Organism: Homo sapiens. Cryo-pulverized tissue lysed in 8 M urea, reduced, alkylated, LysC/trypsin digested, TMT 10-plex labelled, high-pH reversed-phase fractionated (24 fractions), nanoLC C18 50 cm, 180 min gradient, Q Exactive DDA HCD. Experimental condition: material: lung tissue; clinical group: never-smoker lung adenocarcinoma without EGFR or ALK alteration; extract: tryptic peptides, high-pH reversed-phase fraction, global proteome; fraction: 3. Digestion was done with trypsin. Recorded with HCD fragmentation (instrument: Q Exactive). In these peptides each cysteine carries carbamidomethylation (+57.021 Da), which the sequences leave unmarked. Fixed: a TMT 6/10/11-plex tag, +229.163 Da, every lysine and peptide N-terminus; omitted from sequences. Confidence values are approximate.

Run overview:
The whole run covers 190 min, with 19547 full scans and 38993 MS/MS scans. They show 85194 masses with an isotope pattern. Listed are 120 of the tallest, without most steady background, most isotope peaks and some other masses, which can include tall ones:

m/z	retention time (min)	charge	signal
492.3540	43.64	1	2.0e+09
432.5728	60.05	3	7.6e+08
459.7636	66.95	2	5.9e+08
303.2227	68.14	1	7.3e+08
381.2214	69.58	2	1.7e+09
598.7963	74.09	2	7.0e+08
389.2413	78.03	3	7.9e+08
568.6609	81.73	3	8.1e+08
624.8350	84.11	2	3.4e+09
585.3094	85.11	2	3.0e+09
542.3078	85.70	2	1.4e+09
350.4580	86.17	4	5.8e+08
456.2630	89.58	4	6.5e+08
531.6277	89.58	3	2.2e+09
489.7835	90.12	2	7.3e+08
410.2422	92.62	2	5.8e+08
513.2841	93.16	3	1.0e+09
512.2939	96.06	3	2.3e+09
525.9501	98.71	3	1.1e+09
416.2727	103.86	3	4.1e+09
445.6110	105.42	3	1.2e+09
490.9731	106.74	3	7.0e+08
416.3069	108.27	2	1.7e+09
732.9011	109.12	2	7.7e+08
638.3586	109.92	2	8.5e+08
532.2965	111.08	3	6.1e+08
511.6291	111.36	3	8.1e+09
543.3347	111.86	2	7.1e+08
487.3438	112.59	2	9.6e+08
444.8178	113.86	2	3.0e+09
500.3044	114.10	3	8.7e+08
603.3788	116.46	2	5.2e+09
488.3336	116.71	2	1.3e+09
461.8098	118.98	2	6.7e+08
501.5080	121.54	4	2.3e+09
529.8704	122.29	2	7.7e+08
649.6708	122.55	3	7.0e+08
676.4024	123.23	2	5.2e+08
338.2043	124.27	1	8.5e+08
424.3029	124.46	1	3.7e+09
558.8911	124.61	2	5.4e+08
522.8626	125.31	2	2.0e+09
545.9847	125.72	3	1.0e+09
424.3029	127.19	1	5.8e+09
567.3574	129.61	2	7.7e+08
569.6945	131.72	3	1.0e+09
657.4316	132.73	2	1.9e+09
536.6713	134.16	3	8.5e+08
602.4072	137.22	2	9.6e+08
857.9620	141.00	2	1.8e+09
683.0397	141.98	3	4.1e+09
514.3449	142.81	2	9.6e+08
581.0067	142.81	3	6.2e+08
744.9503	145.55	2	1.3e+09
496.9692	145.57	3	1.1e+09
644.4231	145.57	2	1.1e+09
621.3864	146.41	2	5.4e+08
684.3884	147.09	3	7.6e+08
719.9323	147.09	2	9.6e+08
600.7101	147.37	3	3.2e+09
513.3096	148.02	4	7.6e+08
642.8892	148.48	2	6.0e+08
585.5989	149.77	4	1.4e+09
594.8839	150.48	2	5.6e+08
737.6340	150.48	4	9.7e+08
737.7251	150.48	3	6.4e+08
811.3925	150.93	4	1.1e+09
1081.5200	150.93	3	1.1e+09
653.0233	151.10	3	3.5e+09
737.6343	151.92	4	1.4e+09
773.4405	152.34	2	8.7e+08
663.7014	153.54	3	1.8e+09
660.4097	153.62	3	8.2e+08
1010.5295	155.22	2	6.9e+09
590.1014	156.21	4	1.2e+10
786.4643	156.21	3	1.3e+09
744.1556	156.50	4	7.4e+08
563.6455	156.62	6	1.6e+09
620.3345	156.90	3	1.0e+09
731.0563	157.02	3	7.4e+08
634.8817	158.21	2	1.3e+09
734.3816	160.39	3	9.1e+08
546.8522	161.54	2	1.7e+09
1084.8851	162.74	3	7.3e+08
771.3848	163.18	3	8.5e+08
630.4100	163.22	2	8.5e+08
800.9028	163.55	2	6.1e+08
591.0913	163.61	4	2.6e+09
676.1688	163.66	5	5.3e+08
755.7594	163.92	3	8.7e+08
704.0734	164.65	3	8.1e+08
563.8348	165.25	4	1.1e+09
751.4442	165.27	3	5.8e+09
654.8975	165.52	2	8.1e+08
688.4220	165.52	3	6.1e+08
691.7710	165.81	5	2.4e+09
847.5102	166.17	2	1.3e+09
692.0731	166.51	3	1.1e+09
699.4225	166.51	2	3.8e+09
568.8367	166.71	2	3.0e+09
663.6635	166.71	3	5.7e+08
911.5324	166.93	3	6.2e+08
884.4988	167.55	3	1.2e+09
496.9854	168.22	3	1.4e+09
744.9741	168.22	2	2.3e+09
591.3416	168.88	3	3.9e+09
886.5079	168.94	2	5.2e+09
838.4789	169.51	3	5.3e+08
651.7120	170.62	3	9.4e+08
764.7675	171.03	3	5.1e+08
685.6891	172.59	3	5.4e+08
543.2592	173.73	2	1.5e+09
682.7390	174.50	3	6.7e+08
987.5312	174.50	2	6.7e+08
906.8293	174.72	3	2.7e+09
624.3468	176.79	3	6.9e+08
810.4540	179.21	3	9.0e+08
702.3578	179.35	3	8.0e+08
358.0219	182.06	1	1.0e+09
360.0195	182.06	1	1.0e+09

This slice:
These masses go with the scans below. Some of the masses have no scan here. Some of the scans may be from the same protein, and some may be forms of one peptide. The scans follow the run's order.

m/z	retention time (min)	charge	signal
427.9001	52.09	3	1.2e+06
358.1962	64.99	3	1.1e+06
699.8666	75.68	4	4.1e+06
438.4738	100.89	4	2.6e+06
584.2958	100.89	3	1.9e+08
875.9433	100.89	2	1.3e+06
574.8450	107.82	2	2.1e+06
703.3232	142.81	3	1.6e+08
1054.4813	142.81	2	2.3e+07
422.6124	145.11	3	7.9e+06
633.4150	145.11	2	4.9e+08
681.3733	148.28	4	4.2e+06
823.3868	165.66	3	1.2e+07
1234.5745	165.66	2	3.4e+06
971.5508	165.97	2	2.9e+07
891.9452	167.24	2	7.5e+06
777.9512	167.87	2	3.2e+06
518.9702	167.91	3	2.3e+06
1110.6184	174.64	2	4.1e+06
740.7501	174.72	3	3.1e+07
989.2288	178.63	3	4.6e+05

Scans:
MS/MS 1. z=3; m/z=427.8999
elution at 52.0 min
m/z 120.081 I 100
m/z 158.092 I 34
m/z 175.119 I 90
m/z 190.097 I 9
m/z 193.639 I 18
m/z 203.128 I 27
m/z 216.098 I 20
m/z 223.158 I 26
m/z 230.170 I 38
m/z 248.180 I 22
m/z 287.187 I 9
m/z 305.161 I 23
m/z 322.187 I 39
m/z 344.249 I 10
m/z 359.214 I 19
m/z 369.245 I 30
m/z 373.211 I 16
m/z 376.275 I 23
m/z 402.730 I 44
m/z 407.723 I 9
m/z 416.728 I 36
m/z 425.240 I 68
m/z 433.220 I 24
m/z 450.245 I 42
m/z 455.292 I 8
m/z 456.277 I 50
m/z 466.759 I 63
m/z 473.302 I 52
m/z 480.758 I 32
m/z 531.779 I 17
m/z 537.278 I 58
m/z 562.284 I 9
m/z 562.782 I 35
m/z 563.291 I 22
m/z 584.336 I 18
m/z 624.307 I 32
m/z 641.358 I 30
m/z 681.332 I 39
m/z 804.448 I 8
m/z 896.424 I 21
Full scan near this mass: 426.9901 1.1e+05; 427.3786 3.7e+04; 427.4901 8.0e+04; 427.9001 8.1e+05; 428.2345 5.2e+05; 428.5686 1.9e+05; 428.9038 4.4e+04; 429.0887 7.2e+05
Match: RSQGSSQFR
Estimated probability: 0.99
Not ruled out: none found
Explained peaks: imm(F) = 120.081, y1 = 175.119, y4 = 537.278, b2 = 473.302, b2-17 = 456.277, y3 = 450.245, y6 = 681.332, y2 = 322.187, intact tag = 230.170, b6^2 = 416.728, y1-17 = 158.092, y5 = 624.307, b7^2 = 480.758, b4-17 = 641.358, y3-17 = 433.220, y2-17 = 305.161, y8 = 896.424, int(SQ) = 216.098, b3-17 = 584.336, b1^2 = 193.639, b5^2 = 373.211, b6-18^2 = 407.723, b2-18 = 455.292

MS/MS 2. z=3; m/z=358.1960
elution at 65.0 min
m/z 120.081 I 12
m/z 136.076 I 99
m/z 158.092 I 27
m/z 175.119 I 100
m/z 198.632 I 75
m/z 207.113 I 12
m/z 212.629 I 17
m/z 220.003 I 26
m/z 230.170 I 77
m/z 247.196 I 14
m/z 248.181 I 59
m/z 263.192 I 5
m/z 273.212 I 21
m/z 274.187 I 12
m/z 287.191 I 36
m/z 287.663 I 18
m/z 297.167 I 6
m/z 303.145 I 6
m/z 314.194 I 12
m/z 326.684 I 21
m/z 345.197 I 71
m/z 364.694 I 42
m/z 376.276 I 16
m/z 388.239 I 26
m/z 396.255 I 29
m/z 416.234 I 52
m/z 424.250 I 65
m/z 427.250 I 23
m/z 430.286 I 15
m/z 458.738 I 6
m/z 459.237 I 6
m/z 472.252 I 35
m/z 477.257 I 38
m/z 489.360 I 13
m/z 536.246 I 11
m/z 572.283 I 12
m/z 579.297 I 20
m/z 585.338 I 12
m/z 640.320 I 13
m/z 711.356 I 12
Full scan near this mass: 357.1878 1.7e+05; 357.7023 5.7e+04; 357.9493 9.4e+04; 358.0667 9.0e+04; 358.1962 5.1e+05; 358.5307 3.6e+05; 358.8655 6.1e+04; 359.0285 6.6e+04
Match: GHLDM(+15.99)VR
Estimated probability: 0.99
Not ruled out: none found
Explained peaks: y1 = 175.119, intact tag = 230.170, b2 = 424.250, b1 = 287.191, y4-64 = 472.252, a2 = 396.255, y1-17 = 158.092, b4^2 = 326.684, b2^2 = 212.629, y5-64 = 585.338, y2 = 274.187, y4 = 536.246

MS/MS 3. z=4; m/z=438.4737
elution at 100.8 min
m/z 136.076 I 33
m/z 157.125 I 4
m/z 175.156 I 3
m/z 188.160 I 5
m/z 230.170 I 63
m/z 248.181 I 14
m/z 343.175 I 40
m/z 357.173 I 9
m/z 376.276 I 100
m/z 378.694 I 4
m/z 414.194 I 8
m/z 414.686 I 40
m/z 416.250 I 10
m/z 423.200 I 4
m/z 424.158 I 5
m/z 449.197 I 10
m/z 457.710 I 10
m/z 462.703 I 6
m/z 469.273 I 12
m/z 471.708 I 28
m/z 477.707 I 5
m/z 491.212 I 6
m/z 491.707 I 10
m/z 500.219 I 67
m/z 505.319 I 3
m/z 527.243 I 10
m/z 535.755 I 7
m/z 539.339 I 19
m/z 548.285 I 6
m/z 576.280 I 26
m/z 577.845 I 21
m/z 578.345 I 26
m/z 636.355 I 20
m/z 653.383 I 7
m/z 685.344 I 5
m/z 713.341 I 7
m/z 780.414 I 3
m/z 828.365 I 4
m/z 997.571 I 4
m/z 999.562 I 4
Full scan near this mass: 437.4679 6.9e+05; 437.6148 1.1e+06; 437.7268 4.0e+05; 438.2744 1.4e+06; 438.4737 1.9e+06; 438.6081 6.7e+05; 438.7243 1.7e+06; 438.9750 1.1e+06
Match: WCHDNGVNYK
Estimated probability: 0.99
Not ruled out: none found
Explained peaks: y1 = 376.276, b6^2 = 500.219, intact tag = 230.170, b4^2 = 414.686, imm(Y) = 136.076, b5^2 = 471.708, b2 = 576.280, y3-17 = 636.355, y2 = 539.339, b6-17^2 = 491.707, b1 = 416.250, b3^2 = 357.173, y3 = 653.383, b3 = 713.341, b6-18^2 = 491.212, a2 = 548.285, b5-18^2 = 462.703, a3 = 685.344, int(HDNG) = 424.158, b4 = 828.365

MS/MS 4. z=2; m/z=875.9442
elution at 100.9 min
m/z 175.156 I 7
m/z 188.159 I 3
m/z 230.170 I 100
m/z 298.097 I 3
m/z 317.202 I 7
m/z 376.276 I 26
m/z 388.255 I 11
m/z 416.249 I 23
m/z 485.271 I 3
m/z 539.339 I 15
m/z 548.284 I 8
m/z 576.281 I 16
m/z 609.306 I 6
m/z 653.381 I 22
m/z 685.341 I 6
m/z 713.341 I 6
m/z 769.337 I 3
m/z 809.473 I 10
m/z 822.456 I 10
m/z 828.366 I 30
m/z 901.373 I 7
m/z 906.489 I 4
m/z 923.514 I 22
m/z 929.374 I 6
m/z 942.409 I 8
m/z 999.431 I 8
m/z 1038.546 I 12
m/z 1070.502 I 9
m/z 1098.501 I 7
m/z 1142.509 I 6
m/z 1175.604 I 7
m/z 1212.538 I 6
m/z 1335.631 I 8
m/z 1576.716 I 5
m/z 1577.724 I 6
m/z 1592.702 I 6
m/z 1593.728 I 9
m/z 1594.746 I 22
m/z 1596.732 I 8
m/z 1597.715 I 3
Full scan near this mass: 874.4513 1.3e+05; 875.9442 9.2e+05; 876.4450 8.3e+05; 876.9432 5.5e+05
Same neutral mass as scan 3, at another charge and at about the same time. Shared peaks include scan 3's b1, b2, b3, b4, y1, y2 and y3.
Match: WCHDNGVNYK
Estimated probability: 0.99
Not ruled out: none found
Explained peaks: intact tag = 230.170, b4 = 828.366, y1 = 376.276, b1 = 416.249, y3 = 653.381, y6 = 923.514, b2 = 576.281, y2 = 539.339, y7 = 1038.546, a1 = 388.255, y5 = 809.473, a7 = 1070.502, b6 = 999.431, a2 = 548.284, y9 = 1335.631, b5 = 942.409, y8 = 1175.604, b7 = 1098.501, a3 = 685.341, b3 = 713.341, b8 = 1212.538, y6-17 = 906.489, int(CH) = 298.097

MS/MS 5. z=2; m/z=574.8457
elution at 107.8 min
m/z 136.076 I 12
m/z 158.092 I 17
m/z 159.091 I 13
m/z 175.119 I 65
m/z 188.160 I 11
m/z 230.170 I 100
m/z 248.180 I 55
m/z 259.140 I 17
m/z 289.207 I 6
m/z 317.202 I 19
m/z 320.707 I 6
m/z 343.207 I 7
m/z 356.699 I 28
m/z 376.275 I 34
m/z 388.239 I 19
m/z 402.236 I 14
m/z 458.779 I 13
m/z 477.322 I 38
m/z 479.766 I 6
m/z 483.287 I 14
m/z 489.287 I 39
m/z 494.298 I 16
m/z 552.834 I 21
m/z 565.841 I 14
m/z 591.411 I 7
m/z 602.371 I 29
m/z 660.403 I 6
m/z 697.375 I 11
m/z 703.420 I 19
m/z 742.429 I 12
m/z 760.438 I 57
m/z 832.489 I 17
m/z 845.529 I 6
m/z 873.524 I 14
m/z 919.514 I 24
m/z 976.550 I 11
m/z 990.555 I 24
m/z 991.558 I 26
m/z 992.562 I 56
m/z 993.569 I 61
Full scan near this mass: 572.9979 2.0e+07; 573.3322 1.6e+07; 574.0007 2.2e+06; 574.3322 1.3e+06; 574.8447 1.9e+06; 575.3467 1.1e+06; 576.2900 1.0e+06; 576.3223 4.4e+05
Match: SATLTGLTR
Estimated probability: 0.99
Not ruled out: none found
Explained peaks: intact tag = 230.170, y1 = 175.119, b6 = 760.438, b3 = 489.287, b4 = 602.371, b1 = 317.202, b2 = 388.239, b5 = 703.420, y2-17 = 259.140, y8 = 832.489, y1-17 = 158.092, parent-18^2 = 565.841, b7 = 873.524, b6-18 = 742.429, a1 = 289.207, y6 = 660.403, a7 = 845.529

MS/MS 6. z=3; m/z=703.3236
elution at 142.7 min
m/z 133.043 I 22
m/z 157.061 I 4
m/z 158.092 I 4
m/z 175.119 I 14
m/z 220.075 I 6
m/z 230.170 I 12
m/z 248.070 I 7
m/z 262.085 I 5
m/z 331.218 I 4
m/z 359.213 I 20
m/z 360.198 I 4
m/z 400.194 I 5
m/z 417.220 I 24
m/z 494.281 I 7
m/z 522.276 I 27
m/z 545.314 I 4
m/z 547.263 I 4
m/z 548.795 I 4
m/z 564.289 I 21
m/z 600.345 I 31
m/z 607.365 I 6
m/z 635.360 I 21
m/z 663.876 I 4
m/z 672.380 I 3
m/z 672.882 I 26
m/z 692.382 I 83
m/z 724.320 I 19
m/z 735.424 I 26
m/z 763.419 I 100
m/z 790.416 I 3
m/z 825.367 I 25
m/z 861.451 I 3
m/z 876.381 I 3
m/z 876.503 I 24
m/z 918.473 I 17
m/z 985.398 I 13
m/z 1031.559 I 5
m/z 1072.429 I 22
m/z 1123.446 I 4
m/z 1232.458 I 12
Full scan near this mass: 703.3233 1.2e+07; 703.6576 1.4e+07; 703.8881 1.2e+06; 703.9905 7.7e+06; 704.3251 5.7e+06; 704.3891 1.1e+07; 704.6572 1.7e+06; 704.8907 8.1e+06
Match: EYLGAICSCTCFGGQR
Estimated probability: 0.99
Not ruled out: none found
Explained peaks: b5 = 763.419, b4 = 692.382, b2 = 522.276, a5 = 735.424, y7 = 825.367, b6 = 876.503, y4 = 417.220, y9 = 1072.429, imm(C(cam)) = 133.043, y5 = 564.289, b3 = 635.360, b1 = 359.213, y6 = 724.320, y1 = 175.119, y8 = 985.398, intact tag = 230.170, y10 = 1232.458, int(CS) = 248.070, a2 = 494.281, a3 = 607.365, int(CS-28) = 220.075, y4-17 = 400.194, int(CT) = 262.085, a1 = 331.218, y3 = 360.198, y5-17 = 547.263, y1-17 = 158.092

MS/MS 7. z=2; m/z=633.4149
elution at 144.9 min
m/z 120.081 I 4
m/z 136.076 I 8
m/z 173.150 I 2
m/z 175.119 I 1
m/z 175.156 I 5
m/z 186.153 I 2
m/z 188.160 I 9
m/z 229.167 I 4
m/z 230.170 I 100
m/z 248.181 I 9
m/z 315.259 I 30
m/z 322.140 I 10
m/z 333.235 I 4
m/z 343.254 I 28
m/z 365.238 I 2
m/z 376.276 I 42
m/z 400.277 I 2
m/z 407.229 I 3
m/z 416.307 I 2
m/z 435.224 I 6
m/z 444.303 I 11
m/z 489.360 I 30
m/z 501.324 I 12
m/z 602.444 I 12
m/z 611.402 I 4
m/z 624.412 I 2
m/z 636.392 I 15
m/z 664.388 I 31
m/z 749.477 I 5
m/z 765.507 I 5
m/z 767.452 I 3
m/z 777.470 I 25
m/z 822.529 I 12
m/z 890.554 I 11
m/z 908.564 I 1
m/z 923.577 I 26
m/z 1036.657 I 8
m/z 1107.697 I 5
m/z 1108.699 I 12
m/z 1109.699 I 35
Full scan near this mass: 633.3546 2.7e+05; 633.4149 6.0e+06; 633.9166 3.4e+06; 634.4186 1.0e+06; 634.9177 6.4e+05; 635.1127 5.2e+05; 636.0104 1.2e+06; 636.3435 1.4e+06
Match: ITGYIIK
Estimated probability: 0.99
Not ruled out: none found
Explained peaks: intact tag = 230.170, y1 = 376.276, b4 = 664.388, y2 = 489.360, a1 = 315.259, b1 = 343.254, y6 = 923.577, b5 = 777.470, a4 = 636.392, b3 = 501.324, y3 = 602.444, y5 = 822.529, b6 = 890.554, b2 = 444.303, int(TGY) = 322.140, imm(Y) = 136.076, int(TGYI) = 435.224, y4 = 765.507, a5 = 749.477, parent-18^2 = 624.412, a2 = 416.307

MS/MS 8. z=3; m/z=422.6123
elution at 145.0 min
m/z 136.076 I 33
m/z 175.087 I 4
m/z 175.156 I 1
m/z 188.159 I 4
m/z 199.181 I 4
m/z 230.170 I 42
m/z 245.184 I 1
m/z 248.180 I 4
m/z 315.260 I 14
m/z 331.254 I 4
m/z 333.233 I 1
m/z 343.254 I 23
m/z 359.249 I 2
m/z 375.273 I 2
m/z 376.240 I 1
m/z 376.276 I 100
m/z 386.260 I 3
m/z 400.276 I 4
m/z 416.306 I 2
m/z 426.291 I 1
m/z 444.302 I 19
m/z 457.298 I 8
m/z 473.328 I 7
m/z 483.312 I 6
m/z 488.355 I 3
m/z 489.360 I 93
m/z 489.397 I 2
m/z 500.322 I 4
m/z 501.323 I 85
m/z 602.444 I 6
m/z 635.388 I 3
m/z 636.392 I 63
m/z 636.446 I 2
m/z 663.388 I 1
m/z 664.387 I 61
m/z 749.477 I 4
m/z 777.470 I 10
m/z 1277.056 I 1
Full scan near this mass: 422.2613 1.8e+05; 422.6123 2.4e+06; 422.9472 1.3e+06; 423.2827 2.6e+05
The same neutral mass as scan 7, at another charge and at about the same time. Shared peaks include that scan's b1, b2, b3, b4, b5, y1, y2 and y3.
Match: ITGYIIK
Estimated probability: 0.98
Not ruled out: none found
Explained peaks: y1 = 376.276, y2 = 489.360, b3 = 501.323, a4 = 636.392, b4 = 664.387, intact tag = 230.170, imm(Y) = 136.076, b1 = 343.254, b2 = 444.302, a1 = 315.260, b5 = 777.470, a3 = 473.328, y3 = 602.444, b3-18 = 483.312, a5 = 749.477, y1-17 = 359.249, a2 = 416.306, y2^2 = 245.184, b2-18 = 426.291

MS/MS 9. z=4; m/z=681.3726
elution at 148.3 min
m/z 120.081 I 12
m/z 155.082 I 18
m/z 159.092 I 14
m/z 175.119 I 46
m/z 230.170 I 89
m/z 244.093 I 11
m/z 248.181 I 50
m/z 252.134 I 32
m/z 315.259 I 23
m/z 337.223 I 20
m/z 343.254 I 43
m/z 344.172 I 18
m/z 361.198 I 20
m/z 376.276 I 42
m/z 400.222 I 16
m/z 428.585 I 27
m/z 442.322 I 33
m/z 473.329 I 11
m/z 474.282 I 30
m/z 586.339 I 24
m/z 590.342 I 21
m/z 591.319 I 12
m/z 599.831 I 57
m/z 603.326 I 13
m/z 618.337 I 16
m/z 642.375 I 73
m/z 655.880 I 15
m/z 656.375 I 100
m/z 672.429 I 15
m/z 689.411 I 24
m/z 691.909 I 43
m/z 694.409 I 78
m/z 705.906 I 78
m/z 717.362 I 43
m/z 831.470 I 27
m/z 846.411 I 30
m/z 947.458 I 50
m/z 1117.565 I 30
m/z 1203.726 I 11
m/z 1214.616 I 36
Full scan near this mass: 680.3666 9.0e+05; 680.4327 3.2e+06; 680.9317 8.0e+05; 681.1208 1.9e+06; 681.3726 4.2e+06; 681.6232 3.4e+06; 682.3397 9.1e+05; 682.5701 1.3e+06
Match: IVHDYRQGIVPPGLTENELWR selected as M+1
Estimated probability: 0.99
Not ruled out: none found
Explained peaks: b9^2 = 656.375, intact tag = 230.170, b4 = 694.409, b10^2 = 705.906, b8^2 = 599.831, y7 = 947.458, y1 = 175.119, b1 = 343.254, y5 = 717.362, y10 = 1214.616, b2 = 442.322, int(PPG) = 252.134, y9 = 1117.565, y3 = 474.282, y6 = 846.411, b13^2 = 831.470, a1 = 315.259, y2 = 361.198, int(PG) = 155.082, y2-17 = 344.172, b8^3 = 400.222, imm(W) = 159.092, y4 = 603.326, b8-17^2 = 591.319, int(EN) = 244.093

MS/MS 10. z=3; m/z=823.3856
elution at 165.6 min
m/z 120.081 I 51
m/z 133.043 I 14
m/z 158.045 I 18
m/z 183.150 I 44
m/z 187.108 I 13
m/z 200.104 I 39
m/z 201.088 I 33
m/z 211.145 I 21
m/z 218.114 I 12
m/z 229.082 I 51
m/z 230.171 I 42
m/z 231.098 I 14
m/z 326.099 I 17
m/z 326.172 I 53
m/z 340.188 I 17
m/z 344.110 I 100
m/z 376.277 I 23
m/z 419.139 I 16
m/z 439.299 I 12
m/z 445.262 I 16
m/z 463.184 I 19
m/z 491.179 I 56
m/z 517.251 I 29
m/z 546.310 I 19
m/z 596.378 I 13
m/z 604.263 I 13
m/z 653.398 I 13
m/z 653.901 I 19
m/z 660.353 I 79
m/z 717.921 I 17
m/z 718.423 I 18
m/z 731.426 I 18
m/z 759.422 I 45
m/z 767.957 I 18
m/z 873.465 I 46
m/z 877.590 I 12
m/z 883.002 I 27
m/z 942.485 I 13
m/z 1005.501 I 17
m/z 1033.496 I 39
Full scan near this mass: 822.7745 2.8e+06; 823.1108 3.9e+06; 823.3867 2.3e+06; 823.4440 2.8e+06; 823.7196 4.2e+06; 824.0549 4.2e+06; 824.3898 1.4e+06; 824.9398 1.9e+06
Match: TNTNVNCPIECFM(+15.99)PLDVQA
Estimated probability: 0.65
Not ruled out: TNTNVNCP(+15.99)IECFMPLDVQA, probability 0.10; TNTNVNCPIECFMP(+15.99)LDVQA, probability 0.10
Localization is not certain.
Explained peaks, taking the likeliest candidate: b4 = 660.353, int(PLD) = 326.172, imm(F) = 120.081, b6 = 873.465, b5 = 759.422, intact tag = 230.171, b7 = 1033.496, y2-18 = 200.104, y2-17 = 201.088, b3 = 546.310, a5 = 731.426, a7 = 1005.501, int(PIE) = 340.188, b2 = 445.262, imm(C(cam)) = 133.043, y2 = 218.114

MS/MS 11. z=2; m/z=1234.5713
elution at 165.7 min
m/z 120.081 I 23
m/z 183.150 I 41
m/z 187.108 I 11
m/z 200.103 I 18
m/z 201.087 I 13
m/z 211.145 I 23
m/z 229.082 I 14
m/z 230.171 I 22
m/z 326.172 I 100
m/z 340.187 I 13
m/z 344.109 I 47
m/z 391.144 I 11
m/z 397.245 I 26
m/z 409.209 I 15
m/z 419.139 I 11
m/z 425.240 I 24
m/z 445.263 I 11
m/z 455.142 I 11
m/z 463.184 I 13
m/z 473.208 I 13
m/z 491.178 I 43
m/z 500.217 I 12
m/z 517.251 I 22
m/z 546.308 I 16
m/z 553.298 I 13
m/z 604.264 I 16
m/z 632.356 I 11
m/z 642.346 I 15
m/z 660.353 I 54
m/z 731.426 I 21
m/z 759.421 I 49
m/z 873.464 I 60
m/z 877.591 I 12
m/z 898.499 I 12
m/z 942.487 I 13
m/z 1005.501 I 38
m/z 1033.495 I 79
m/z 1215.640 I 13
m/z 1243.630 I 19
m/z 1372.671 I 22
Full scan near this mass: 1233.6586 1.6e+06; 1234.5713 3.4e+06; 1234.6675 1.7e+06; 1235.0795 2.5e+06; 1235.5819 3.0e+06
Match: TNTNVNCPIECFM(+15.99)PLDVQA
Estimated probability: 0.98
Not ruled out: none found
Explained peaks: int(PLD) = 326.172, b7 = 1033.495, b6 = 873.464, b4 = 660.353, b5 = 759.421, a7 = 1005.501, int(PLDV) = 425.240, imm(F) = 120.081, b10 = 1372.671, intact tag = 230.171, a5 = 731.426, b9 = 1243.630, y2-18 = 200.103, b3 = 546.308, y6 = 642.346, a9 = 1215.640, int(M(+15.99)PLD) = 473.208, int(PIE) = 340.187, int(PLDVQ) = 553.298, y2-17 = 201.087, int(CPIE) = 500.217, b2 = 445.263, int(CFM(+15.99)) = 455.142, a4 = 632.356

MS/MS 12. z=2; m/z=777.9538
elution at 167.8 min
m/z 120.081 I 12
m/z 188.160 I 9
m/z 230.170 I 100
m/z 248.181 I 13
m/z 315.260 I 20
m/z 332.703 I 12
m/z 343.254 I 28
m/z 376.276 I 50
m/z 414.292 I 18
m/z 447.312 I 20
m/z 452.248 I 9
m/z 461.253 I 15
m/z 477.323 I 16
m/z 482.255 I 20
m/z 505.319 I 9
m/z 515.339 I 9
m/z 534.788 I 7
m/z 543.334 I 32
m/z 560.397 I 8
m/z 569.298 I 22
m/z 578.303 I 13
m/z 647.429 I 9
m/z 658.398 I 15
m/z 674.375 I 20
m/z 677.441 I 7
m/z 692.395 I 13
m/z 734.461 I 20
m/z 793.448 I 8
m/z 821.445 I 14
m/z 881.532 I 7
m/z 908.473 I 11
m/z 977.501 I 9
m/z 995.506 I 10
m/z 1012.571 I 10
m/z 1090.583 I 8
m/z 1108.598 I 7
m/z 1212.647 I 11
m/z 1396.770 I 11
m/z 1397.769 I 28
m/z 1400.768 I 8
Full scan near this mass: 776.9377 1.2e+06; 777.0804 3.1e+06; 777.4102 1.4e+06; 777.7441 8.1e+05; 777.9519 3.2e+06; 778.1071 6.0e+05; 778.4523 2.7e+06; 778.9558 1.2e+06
Match: LAEMFSSLAK
Estimated probability: 0.99
Not ruled out: none found
Explained peaks: intact tag = 230.170, y1 = 376.276, b3 = 543.334, b1 = 343.254, y2 = 447.312, b4 = 674.375, a1 = 315.260, y5 = 734.461, b2 = 414.292, b5 = 821.445, imm(F) = 120.081, y9 = 1212.647, b6 = 908.473, y7 = 1012.571, b7 = 995.506, y4 = 647.429, b7-18 = 977.501, a3 = 515.339, b8-18 = 1090.583, a5 = 793.448, y3 = 560.397, y6 = 881.532, b8 = 1108.598

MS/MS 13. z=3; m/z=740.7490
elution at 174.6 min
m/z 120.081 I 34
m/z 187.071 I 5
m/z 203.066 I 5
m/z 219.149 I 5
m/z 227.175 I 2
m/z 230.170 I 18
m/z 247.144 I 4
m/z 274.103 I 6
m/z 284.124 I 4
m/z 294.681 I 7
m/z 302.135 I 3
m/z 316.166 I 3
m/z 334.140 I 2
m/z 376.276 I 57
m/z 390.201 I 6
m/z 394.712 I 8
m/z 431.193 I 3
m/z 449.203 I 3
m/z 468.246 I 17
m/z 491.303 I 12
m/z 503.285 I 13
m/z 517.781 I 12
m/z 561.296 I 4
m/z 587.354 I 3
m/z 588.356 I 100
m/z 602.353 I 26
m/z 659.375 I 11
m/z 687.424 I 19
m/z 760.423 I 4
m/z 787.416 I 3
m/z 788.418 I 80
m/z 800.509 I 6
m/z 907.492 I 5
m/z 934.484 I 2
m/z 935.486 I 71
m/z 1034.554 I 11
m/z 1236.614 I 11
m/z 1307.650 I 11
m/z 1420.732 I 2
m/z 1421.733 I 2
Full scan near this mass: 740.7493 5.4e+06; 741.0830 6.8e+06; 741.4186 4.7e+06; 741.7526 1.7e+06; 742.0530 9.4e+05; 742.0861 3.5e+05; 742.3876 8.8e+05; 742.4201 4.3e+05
Match: CLVGEFVSDALLVPDK
Estimated probability: 0.99
Not ruled out: none found
Explained peaks: y3 = 588.356, b5 = 788.418, b6 = 935.486, y1 = 376.276, imm(F) = 120.081, b3 = 602.353, y4 = 687.424, intact tag = 230.170, b2 = 503.285, y2 = 491.303, b7 = 1034.554, b9 = 1236.614, b10 = 1307.650, b4 = 659.375, y3^2 = 294.681, b1 = 390.201, int(SDA) = 274.103, y5 = 800.509, int(GE) = 187.071, int(FV-28) = 219.149, a6 = 907.492, int(SD) = 203.066, int(FV) = 247.144, int(VSD-18) = 284.124, a5 = 760.423, int(VSD) = 302.135, int(FVSD) = 449.203, b11+i = 1421.733, int(GEF) = 334.140, int(LL) = 227.175, b11 = 1420.732

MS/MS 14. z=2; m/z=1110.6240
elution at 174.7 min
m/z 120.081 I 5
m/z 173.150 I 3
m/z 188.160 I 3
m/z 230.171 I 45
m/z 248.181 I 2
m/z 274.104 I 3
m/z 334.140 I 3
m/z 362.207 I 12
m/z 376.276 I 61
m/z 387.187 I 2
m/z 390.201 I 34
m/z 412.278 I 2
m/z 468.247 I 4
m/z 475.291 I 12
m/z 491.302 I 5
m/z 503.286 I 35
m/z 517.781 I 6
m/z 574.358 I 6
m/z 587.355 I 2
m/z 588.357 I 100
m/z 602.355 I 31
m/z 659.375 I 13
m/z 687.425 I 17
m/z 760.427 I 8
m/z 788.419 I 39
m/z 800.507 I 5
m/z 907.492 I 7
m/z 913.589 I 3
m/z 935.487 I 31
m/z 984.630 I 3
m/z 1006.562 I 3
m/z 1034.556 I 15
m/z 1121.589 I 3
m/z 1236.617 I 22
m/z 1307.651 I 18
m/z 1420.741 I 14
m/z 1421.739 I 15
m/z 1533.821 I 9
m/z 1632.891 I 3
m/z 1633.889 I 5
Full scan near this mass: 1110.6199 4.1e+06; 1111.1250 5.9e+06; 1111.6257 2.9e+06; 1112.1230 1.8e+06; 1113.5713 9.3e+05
The same neutral mass as scan 13, at another charge and at about the same time. Shared peaks include that scan's b9, b10, b11, y1, y2, y3, y4 and y5.
Match: CLVGEFVSDALLVPDK
Estimated probability: 0.99
Not ruled out: none found
Explained peaks: y3 = 588.357, y1 = 376.276, intact tag = 230.171, b5 = 788.419, b2 = 503.286, b1 = 390.201, b3 = 602.355, b6 = 935.487, b9 = 1236.617, b10 = 1307.651, y4 = 687.425, b11+i = 1421.739, b7 = 1034.556, b11 = 1420.741, b4 = 659.375, a2 = 475.291, a1 = 362.207, b12 = 1533.821, a5 = 760.427, a6 = 907.492, a3 = 574.358, imm(F) = 120.081, y5 = 800.507, y2 = 491.302, a7 = 1006.562, b8 = 1121.589, int(SDA) = 274.104, y7 = 984.630, y6 = 913.589, int(GEF) = 334.140, b13 = 1632.891, int(SDAL) = 387.187

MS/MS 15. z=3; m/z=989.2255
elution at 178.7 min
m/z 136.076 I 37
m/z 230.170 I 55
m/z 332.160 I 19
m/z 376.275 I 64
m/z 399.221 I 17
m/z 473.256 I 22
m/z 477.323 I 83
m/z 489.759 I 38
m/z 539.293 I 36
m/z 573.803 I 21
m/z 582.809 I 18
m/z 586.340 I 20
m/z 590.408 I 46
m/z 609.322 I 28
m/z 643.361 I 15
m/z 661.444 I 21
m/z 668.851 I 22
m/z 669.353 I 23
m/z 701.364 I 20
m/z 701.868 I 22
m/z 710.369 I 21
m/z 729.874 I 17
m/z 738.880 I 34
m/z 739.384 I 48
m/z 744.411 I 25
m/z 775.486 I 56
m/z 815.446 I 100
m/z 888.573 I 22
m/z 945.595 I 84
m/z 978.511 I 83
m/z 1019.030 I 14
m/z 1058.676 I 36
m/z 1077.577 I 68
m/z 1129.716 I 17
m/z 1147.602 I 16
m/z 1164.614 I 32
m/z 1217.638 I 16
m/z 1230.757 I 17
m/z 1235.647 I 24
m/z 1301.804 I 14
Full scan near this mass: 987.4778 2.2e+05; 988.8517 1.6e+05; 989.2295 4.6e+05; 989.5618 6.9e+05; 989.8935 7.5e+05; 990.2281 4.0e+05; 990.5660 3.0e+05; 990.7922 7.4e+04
Match: NELGTAYVSATTGAVATALGLNALTK
Estimated probability: 0.99
Not ruled out: none found
Explained peaks: b6 = 815.446, y7 = 945.595, b7 = 978.511, y2 = 477.323, b8 = 1077.577, y1 = 376.275, y5 = 775.486, intact tag = 230.170, y3 = 590.408, imm(Y) = 136.076, y8 = 1058.676, b9 = 1164.614, b5 = 744.411, b10 = 1235.647, y6 = 888.573, b2 = 473.256, y4 = 661.444, b3 = 586.340, y9 = 1129.716, y10 = 1230.757, b10-18 = 1217.638, b4 = 643.361, y11 = 1301.804

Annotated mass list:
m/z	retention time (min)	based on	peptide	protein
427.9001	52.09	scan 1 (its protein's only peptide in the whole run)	RSQGSSQFR	PPP2R5A (rests on one peptide)
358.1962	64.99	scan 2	GHLDM(+15.99)VR	ANKHD1
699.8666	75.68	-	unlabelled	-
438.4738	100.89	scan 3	WCHDNGVNYK	FN1
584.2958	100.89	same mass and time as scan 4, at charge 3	WCHDNGVNYK	FN1
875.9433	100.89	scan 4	WCHDNGVNYK	FN1
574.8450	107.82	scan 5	SATLTGLTR	FN1
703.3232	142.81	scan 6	EYLGAICSCTCFGGQR	FN1
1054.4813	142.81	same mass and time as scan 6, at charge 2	EYLGAICSCTCFGGQR	FN1
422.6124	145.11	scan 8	ITGYIIK	FN1
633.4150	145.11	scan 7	ITGYIIK	FN1
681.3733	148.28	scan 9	IVHDYRQGIVPPGLTENELWR selected as M+1	SFXN1
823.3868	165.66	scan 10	TNTNVNCPIECFM(+15.99)PLDVQA (site uncertain)	FN1
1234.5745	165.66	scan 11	TNTNVNCPIECFM(+15.99)PLDVQA	FN1
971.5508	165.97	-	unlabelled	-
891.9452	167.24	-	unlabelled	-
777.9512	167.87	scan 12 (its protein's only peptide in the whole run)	LAEMFSSLAK	KCTD14 (rests on one peptide)
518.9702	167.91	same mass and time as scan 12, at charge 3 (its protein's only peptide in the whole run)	LAEMFSSLAK	KCTD14 (rests on one peptide)
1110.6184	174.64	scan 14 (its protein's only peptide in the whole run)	CLVGEFVSDALLVPDK	APP (rests on one peptide)
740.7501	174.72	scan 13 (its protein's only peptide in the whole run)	CLVGEFVSDALLVPDK	APP (rests on one peptide)
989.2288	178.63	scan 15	NELGTAYVSATTGAVATALGLNALTK	SFXN1

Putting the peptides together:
- Scans 3, 4, 5, 6, 7, 8, 10 and 11: 5 peptides of Fibronectin (FN1, P02751). These scans cover residues 2021-2027, 2247-2255, 2341-2350, 2402-2417 and 2452-2470 of its 2477 residues.
- Scans 9 and 15: 2 peptides of Sideroflexin-1 (SFXN1, Q9H9B4). These scans cover residues 50-70 and 145-170 of its 322 residues.